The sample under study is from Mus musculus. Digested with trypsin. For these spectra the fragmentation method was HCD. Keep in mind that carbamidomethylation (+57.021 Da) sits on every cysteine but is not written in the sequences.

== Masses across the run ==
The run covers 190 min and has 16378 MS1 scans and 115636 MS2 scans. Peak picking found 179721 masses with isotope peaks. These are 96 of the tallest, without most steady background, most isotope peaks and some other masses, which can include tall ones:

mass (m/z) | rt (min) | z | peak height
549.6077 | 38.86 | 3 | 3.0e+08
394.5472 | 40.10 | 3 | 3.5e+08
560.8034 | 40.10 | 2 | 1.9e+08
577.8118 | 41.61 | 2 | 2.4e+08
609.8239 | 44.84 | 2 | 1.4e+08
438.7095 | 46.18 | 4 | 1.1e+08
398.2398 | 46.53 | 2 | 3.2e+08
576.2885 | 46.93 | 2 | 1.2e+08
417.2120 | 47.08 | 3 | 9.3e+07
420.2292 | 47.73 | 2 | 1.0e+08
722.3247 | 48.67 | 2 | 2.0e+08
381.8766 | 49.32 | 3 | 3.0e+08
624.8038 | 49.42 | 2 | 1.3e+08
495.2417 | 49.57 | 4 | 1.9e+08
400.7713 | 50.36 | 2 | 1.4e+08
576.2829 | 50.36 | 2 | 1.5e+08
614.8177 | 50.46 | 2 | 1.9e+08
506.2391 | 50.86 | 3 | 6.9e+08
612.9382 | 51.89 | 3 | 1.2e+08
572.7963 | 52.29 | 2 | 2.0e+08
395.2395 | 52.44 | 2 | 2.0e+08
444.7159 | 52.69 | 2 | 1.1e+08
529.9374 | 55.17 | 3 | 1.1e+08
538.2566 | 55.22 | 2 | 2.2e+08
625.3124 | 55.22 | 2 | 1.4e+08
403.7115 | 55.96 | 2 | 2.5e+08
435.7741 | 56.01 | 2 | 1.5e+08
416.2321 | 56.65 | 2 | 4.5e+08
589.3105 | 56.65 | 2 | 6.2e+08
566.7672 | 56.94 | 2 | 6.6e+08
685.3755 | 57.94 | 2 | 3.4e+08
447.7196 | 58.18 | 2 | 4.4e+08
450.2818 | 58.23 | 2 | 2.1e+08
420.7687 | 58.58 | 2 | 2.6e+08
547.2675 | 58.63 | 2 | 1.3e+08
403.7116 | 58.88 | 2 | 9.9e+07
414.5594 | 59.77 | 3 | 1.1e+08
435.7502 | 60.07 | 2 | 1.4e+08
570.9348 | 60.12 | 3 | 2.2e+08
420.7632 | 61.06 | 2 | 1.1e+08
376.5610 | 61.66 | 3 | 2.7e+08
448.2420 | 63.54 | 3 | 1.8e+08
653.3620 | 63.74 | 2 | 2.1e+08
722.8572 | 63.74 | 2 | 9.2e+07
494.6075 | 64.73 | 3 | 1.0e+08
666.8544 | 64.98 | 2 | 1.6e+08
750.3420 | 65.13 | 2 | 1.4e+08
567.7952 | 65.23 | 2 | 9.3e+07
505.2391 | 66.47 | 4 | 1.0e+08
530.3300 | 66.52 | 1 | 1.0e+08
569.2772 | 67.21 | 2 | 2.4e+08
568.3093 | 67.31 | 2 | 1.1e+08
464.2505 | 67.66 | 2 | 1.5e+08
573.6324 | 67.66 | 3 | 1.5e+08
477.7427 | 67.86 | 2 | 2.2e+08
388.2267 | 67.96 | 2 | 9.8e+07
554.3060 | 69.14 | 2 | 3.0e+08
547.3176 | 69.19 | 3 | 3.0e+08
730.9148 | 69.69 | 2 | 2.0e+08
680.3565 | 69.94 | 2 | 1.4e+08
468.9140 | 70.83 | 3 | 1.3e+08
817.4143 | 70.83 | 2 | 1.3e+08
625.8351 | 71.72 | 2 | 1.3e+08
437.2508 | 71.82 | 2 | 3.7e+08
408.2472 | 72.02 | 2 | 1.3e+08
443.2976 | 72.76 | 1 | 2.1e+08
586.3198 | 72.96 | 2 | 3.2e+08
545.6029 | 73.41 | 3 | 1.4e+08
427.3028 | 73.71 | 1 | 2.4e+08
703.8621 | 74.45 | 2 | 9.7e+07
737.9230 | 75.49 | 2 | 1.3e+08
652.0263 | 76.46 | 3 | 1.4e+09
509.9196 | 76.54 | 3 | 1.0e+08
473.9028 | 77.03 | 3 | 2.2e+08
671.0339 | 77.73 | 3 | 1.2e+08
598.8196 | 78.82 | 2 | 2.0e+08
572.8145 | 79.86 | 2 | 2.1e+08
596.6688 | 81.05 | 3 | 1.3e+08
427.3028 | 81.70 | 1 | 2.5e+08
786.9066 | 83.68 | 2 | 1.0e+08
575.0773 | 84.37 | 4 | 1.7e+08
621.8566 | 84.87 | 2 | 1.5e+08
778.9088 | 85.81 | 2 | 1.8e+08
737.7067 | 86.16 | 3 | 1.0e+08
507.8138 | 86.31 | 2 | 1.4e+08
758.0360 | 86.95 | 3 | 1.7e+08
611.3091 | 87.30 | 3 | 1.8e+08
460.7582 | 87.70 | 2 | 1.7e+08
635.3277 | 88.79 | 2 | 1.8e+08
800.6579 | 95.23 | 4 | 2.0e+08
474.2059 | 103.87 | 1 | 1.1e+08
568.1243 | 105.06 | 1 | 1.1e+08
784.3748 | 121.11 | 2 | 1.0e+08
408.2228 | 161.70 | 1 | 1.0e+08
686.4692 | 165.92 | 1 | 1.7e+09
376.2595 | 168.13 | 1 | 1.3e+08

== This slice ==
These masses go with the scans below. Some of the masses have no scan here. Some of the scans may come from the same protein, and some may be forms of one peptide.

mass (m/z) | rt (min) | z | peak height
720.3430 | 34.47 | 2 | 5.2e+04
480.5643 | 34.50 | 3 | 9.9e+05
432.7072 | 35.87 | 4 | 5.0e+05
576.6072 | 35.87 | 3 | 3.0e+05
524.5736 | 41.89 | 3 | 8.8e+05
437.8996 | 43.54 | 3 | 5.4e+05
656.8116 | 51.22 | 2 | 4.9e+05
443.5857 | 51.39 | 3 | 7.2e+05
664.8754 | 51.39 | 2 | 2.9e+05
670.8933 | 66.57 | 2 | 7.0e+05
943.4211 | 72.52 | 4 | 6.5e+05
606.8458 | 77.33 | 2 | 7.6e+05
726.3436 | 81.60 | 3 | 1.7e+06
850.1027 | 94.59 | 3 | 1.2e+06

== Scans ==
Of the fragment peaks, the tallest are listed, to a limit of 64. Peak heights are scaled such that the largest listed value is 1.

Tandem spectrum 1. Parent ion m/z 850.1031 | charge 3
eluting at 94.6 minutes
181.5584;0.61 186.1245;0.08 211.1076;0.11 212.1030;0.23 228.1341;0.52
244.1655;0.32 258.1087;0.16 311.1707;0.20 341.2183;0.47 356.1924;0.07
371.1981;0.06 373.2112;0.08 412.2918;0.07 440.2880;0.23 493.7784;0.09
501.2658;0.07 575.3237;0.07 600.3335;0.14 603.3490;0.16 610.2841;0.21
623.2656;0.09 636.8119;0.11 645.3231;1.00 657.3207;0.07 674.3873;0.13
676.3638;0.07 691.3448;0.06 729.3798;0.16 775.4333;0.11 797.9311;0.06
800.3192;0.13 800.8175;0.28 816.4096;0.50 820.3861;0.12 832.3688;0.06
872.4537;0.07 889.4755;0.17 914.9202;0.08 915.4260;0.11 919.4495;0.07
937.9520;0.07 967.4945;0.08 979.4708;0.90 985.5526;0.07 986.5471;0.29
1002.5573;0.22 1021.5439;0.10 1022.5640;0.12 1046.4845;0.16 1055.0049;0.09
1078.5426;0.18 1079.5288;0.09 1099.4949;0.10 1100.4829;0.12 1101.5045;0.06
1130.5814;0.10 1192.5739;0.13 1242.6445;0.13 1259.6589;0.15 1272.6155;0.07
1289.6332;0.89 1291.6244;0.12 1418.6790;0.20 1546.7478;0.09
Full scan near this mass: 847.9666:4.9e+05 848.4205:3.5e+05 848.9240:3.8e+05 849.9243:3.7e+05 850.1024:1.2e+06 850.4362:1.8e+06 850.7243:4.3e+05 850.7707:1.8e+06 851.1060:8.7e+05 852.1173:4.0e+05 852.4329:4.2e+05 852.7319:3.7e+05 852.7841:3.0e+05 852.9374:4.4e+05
ID: VQLVYATNIQEPNVYSEVQEPK (99%)
Identified fragments: 645.3231 y11^2, 979.4708 y8, 1289.6332 y11, 228.1341 b2, 816.4096 y7, 341.2183 b3, 244.1655 y2, 440.2880 b4, 212.1030 int. PN, 1002.5573 b9, 1418.6790 y12, 311.1707 int. PNV, 1078.5426 y9, 889.4755 b8, 603.3490 b5, 729.3798 y6, 1046.4845 y18-NH3^2, 258.1087 int. QE, 1259.6589 b11, 600.3335 y5, 1192.5739 y10, 1242.6445 b11-NH3, 674.3873 b6, 775.4333 b7, 636.8119 y11-NH3^2, 211.1076 b2-NH3, 1055.0049 y18^2, 1546.7478 y13, 373.2112 y3, 501.2658 y4, 1272.6155 y11-NH3, 872.4537 b8-NH3, 412.2918 a4, 356.1924 int. NIQ, 937.9520 y16^2

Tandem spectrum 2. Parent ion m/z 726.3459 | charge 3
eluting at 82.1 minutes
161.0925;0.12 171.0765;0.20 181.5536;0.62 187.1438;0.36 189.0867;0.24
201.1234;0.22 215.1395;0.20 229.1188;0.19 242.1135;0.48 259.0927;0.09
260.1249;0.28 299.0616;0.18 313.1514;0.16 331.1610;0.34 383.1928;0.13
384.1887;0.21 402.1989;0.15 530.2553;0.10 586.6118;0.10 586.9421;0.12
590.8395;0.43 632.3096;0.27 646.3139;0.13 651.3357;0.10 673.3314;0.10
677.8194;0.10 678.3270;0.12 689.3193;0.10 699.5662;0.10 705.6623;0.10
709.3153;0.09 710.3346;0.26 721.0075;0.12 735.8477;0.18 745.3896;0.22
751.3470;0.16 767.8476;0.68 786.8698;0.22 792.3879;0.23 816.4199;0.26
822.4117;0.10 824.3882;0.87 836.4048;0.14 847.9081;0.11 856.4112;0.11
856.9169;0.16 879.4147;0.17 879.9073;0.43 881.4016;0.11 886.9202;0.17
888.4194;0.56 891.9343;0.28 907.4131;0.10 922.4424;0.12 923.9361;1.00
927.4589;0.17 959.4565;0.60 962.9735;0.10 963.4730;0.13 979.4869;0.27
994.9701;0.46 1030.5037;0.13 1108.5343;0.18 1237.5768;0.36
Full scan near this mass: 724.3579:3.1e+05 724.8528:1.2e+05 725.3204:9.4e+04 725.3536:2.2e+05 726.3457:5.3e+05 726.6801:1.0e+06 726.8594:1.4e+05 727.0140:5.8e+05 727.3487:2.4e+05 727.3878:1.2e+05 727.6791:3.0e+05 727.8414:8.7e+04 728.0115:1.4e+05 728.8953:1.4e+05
ID: TSAAAQLDELM[Oxidation]AHLSEM[Oxidation]QAK (99%)
Identified fragments: 923.9361 y16^2, 824.3882 y14^2, 767.8476 y13^2, 959.4565 y8, 888.4194 y15^2, 242.1135 b3-H2O, 994.9701 y18^2, 879.9073 y15-NH3^2, 331.1610 b4, 891.9343 y16-CH4SO^2, 260.1249 b3, 710.3346 y12^2, 189.0867 b2, 792.3879 y14-CH4SO^2, 201.1234 y2-NH3, 384.1887 b5-H2O, 171.0765 b2-H2O, 229.1188 int. LD, 735.8477 y13-CH4SO^2, 879.4147 y15-H2O^2, 313.1514 b4-H2O, 402.1989 b5, 963.4730 y18-CH4SO^2+i, 1030.5037 y9, 161.0925 a2, 822.4117 y7, 907.4131 b17-H2O^2, 530.2553 b6, 962.9735 y18-CH4SO^2, 709.3153 y6

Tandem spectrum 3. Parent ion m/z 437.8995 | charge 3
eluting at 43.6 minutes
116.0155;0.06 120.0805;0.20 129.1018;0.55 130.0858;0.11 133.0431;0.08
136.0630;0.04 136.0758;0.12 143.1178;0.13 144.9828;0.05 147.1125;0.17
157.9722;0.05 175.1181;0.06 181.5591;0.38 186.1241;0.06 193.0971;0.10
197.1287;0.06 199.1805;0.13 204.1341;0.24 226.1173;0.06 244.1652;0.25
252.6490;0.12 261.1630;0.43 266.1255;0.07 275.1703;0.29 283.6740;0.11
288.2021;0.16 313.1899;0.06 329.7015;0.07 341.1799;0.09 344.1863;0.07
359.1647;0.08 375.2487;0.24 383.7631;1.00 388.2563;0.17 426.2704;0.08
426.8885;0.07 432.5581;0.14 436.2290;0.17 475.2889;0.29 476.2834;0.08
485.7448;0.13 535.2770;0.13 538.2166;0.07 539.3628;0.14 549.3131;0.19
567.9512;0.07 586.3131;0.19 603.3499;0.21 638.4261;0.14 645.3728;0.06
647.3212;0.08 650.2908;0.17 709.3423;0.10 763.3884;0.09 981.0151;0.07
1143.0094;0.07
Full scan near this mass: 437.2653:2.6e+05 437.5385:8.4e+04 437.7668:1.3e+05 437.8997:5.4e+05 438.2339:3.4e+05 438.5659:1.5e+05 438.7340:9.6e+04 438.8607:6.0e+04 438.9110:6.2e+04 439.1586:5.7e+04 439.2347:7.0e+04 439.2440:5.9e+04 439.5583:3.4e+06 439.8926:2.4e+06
ID: AVHQLCQSLAGK (99%)
Identified fragments: 129.1018 y1-H2O, 275.1703 y3, 475.2889 y5, 204.1341 y2, 603.3499 y6, 549.3131 b5, 586.3131 y6-NH3, 388.2563 y4, 436.2290 b4, 147.1125 y1, 143.1178 a2, 130.0858 y1-NH3, 709.3423 b6, 133.0431 imm. C(cam), 186.1241 y2-H2O

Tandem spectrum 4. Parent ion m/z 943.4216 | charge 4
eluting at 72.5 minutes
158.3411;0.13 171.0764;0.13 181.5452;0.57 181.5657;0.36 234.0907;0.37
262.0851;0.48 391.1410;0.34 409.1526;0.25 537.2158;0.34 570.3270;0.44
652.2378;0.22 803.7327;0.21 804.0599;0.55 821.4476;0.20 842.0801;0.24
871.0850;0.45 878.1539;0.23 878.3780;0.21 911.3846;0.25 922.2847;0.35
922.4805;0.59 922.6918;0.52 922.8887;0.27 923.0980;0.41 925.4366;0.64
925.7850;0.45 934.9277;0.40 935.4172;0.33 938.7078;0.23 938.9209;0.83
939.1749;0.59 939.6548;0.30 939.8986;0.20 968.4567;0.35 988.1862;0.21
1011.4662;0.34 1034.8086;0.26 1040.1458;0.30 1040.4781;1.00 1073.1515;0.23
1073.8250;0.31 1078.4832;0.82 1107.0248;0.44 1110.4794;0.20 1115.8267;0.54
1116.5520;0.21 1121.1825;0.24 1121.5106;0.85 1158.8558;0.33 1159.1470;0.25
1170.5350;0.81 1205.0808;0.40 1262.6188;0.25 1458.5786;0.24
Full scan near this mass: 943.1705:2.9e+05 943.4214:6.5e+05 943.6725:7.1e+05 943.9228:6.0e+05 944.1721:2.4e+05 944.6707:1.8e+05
ID: CTFQDSEEYSNPVSCHLDQQSTEESKIPQTPK via the M+1 peak (60%)
Identified fragments: 1040.4781 y27^3+i, 1121.5106 y29^3+i, 938.9209 precursor-NH3^4, 1078.4832 y28^3, 939.1749 precursor-NH3^4+i, 804.0599 y21^3+i, 262.0851 b2, 570.3270 y5, 1107.0248 y19^2, 1205.0808 y21^2, 234.0907 a2, 391.1410 b3-H2O, 537.2158 b4, 1040.1458 y27^3, 409.1526 b3, 1121.1825 y29^3, 652.2378 b5, 803.7327 y21^3

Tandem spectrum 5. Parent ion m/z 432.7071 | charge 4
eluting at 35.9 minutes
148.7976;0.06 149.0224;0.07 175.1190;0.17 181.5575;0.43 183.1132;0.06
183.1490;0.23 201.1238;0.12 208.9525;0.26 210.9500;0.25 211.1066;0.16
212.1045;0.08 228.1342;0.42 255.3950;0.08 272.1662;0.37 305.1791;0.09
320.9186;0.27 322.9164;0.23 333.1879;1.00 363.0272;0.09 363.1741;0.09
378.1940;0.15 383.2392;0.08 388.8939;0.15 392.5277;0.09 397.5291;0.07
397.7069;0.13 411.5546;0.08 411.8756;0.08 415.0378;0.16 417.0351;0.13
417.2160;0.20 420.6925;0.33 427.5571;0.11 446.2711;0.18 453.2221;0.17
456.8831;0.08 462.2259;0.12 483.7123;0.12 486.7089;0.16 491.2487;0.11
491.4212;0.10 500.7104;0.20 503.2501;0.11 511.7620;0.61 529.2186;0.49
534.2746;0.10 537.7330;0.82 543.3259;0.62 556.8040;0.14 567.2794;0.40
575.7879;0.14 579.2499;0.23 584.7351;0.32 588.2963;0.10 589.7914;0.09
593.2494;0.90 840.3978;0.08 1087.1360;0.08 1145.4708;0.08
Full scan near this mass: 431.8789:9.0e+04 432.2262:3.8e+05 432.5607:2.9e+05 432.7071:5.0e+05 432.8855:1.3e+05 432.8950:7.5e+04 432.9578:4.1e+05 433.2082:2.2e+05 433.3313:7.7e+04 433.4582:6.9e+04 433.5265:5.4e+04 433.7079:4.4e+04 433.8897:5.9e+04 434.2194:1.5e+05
ID: RGTLCHDCGQPITGR (99%)
Identified fragments: 333.1879 y3, 593.2494 b10^2, 543.3259 y5, 529.2186 b9^2, 272.1662 y5^2, 420.6925 b7^2, 584.7351 b10-NH3^2, 500.7104 b8^2, 446.2711 y4, 175.1190 y1, 588.2963 b5

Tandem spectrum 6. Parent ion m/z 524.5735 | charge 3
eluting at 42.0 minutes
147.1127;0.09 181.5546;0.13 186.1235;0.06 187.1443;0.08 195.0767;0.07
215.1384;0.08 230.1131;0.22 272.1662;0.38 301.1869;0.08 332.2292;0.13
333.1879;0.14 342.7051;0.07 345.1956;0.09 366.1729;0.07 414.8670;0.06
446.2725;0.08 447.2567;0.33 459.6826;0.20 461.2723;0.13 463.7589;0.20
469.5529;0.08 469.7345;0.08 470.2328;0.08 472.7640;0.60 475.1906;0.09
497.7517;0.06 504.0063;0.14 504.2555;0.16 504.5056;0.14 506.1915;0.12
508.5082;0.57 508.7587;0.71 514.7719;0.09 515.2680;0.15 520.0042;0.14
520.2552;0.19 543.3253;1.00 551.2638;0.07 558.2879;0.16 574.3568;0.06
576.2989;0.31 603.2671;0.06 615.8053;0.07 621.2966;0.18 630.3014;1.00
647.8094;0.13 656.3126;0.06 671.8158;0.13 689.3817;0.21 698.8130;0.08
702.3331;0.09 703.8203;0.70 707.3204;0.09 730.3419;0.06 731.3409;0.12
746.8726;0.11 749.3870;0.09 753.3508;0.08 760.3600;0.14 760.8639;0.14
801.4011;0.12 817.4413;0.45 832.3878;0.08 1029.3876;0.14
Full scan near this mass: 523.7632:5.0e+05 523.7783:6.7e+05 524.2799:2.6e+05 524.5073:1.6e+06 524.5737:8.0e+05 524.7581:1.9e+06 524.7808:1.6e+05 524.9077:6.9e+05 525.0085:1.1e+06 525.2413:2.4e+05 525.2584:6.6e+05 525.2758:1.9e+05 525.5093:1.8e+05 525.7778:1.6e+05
Compared with scan 5, the neutral mass is about 156.10 Da lighter. The peaks in common include that scan's y3, y4, y5 and y5^2.
ID: GTLCHDCGQPITGR (90%)
Identified fragments: 543.3253 y5, 272.1662 y5^2, 1029.3876 b9, 333.1879 y3, 506.1915 b9-H2O^2, 707.3204 y12^2, 446.2725 y4, 698.8130 y12-NH3^2
Probable co-eluting peptide: RGQTCVVHYTGM[Oxidation]LEDGKK/4 at m/z 524.51, with 147.1127 y1, 332.2292 y3, 447.2567 y4, 576.2989 y5, 603.2671 b5, 689.3817 y6, 702.3331 b6, 801.4011 b7

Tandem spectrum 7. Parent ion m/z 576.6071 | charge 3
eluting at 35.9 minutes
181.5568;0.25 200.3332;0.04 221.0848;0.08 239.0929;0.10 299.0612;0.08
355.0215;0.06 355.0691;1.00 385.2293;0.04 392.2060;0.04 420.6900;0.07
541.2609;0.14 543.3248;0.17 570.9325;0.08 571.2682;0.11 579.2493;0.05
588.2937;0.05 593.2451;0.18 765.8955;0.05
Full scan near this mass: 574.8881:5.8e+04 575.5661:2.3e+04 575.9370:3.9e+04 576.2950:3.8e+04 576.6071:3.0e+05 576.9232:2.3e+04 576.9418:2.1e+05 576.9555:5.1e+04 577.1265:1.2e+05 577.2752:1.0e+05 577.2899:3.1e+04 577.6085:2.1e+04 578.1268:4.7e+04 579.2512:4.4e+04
Same neutral mass as scan 5, in a different charge state and at about the same time. Shared peaks include scan 5's b5, b7^2, b10^2 and y5.
ID: RGTLCHDCGQPITGR (60%)
Identified fragments: 593.2451 b10^2, 543.3248 y5, 571.2682 b5-NH3, 570.9325 precursor-NH3^3, 420.6900 b7^2, 588.2937 b5

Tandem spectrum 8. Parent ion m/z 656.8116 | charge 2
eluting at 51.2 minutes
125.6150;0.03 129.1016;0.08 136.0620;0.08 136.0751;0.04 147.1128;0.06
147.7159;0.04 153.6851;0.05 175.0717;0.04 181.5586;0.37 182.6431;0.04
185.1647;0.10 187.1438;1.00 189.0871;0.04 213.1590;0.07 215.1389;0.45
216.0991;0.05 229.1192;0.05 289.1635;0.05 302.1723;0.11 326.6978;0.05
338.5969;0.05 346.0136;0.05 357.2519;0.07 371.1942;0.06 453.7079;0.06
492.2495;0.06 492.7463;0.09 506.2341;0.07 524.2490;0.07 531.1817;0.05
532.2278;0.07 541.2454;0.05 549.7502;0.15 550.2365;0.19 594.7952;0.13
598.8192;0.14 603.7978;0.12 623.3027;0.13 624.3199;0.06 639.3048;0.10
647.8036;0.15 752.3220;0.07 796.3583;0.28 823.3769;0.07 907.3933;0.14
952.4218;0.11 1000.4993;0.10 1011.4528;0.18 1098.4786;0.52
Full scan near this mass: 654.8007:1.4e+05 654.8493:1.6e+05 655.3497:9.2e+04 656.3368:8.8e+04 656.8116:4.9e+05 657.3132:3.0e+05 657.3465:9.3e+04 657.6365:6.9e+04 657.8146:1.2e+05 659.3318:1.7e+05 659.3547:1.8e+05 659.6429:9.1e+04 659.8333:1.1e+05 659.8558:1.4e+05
ID: TLSSQGNTS[Phospho]PLK (98%)
Identified fragments: 187.1438 a2, 1098.4786 y10, 215.1389 b2, 796.3583 y7, 1011.4528 y9, 647.8036 precursor-H2O^2, 549.7502 y10^2, 907.3933 y8-NH3, 302.1723 b3, 1000.4993 y10-H3PO4, 129.1016 y1-H2O, 524.2490 y4, 357.2519 y3, 506.2341 y9^2, 147.1128 y1, 371.1942 b4-H2O, 453.7079 y8-H2O^2, 216.0991 int. SQ, 175.0717 int. SS

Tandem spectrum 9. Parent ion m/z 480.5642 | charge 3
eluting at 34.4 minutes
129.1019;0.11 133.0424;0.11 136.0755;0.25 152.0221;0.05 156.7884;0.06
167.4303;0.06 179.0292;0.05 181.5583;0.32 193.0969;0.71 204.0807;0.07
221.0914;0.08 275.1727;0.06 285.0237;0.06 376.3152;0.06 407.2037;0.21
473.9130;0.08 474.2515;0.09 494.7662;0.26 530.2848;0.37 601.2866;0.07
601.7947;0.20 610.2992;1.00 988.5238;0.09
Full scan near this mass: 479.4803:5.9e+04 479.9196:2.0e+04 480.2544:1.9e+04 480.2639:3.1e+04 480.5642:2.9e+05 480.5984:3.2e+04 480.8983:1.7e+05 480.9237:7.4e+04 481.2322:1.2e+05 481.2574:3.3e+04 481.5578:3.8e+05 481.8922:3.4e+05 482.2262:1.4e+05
ID: GYCASCQKPIAGK (90%)
Identified fragments: 610.2992 y11^2, 193.0969 a2, 530.2848 y10^2, 494.7662 y9^2, 136.0755 imm. Y, 407.2037 y11^3, 129.1019 y1-H2O, 133.0424 imm. C(cam), 988.5238 y9, 221.0914 b2, 275.1727 y3

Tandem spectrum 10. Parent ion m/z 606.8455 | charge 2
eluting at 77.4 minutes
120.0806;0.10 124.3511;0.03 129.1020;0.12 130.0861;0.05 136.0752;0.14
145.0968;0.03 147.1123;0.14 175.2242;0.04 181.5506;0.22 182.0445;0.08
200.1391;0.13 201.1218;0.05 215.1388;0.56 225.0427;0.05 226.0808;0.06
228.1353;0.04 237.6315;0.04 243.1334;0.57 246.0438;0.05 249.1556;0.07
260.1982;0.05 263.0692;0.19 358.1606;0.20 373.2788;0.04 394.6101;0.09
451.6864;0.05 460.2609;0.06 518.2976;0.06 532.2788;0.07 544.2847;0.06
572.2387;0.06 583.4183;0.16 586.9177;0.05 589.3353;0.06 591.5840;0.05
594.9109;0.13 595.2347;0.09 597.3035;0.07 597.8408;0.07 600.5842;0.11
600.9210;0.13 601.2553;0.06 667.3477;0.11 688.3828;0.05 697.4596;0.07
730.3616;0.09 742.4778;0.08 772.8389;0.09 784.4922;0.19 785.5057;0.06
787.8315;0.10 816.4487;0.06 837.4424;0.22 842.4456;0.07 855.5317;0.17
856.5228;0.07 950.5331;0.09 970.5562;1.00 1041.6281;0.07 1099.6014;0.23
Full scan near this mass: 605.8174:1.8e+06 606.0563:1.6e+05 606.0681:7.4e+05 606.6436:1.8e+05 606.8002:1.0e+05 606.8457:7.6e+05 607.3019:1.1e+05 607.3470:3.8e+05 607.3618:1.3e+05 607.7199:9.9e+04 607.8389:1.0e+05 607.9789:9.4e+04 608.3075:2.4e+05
ID: IEDASNPLLLK (99%)
Identified fragments: 970.5562 y9, 243.1334 b2, 215.1388 a2, 1099.6014 y10, 358.1606 b3, 784.4922 y7, 855.5317 y8, 583.4183 y5, 147.1123 y1, 129.1020 y1-H2O, 597.8408 precursor-H2O^2, 697.4596 y6, 260.1982 y2, 130.0861 y1-NH3, 373.2788 y3

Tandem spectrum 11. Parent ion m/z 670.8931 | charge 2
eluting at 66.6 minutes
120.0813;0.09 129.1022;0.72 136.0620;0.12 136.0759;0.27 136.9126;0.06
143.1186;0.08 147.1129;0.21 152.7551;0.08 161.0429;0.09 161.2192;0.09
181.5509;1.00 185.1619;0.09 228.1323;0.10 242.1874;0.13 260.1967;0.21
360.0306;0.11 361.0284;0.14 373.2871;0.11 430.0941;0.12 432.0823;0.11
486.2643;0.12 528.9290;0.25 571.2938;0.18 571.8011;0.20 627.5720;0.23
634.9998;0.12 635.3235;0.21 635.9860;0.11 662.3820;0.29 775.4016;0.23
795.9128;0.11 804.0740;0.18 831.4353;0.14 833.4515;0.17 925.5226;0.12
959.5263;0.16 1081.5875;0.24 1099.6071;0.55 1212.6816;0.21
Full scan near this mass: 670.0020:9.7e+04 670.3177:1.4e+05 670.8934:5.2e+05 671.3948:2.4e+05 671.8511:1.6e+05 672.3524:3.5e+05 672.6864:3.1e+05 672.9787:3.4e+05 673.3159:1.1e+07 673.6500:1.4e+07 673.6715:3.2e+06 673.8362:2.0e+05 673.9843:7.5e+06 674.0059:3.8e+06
Relative to scan 10, this peptide measures about 128.10 Da heavier. The peaks in common include scan 10's y1, y2, y3 and y10. Shifted by that mass: that scan's b3 to 486.2643 (b4 here).
ID: KIEDASNPLLLK (99%)
Identified fragments: 129.1022 y1-H2O, 1099.6071 y10, 662.3820 precursor-NH3^2, 1081.5875 b10, 147.1129 y1, 260.1967 y2, 1212.6816 y11, 242.1874 b2, 486.2643 b4, 373.2871 y3

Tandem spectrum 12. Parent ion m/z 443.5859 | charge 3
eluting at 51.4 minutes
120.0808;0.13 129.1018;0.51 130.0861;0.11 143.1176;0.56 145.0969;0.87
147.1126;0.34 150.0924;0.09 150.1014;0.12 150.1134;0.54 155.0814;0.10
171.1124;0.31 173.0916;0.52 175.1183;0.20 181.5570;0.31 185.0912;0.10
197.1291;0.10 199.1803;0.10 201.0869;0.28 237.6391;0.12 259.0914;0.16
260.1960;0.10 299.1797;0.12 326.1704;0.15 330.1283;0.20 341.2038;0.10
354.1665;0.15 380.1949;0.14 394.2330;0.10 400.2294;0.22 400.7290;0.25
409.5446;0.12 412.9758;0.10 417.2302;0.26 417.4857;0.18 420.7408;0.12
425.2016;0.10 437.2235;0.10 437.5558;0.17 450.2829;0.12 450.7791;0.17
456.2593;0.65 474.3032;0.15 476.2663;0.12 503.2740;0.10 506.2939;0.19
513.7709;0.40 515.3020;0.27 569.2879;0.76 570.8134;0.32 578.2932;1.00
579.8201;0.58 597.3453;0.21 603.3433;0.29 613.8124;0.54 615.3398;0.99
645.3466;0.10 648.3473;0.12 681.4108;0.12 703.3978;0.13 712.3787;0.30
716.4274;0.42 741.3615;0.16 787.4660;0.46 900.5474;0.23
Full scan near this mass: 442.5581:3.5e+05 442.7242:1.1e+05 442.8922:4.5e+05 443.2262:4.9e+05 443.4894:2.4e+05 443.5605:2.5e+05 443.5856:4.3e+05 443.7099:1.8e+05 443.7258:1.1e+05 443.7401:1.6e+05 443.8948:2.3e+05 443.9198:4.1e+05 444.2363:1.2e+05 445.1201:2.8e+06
ID: VAEELALEQAKK (99%)
Identified fragments: 615.3398 y11^2, 579.8201 y10^2, 143.1176 a2, 129.1018 y1-H2O, 787.4660 y7, 716.4274 y6, 147.1126 y1, 570.8134 y10-H2O^2, 171.1124 b2, 603.3433 y5, 515.3020 y9^2, 900.5474 y8, 330.1283 int. AEE, 506.2939 y9-H2O^2, 450.7791 y8^2, 474.3032 y4, 130.0861 y1-NH3, 394.2330 y7^2

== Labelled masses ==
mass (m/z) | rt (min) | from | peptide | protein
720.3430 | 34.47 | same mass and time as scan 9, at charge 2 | GYCASCQKPIAGK | Lpxn
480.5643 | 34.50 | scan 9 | GYCASCQKPIAGK | Lpxn
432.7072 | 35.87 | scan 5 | RGTLCHDCGQPITGR | Lpxn
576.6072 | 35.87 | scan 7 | RGTLCHDCGQPITGR (uncertain) | Lpxn, if the peptide is right
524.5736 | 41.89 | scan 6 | GTLCHDCGQPITGR | Lpxn
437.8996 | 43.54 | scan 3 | AVHQLCQSLAGK | Qdpr
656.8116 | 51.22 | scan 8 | TLSSQGNTS[Phospho]PLK | Lpxn
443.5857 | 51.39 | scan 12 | VAEELALEQAKK | Chchd3
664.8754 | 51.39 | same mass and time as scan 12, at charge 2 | VAEELALEQAKK | Chchd3
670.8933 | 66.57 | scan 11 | KIEDASNPLLLK | Mapkapk2
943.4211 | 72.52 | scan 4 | CTFQDSEEYSNPVSCHLDQQSTEESKIPQTPK via the M+1 peak (uncertain) | Lpxn, if the peptide is right
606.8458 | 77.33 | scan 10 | IEDASNPLLLK | Mapkapk2
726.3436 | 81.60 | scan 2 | TSAAAQLDELM[Oxidation]AHLSEM[Oxidation]QAK | Lpxn
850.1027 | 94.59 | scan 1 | VQLVYATNIQEPNVYSEVQEPK | Lpxn

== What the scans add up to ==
- Scans 1, 2, 5, 6, 8 and 9: 6 peptides of Leupaxin (Lpxn, Q99N69). These scans cover residues 46-79, 87-106, 150-162 and 325-339 of its 386 residues. Scans 4 and 7 may belong here too.
- Scans 10 and 11: 2 peptides of MAP kinase-activated protein kinase 2 (Mapkapk2, P49138). These scans cover residues 360-371 of its 386 residues.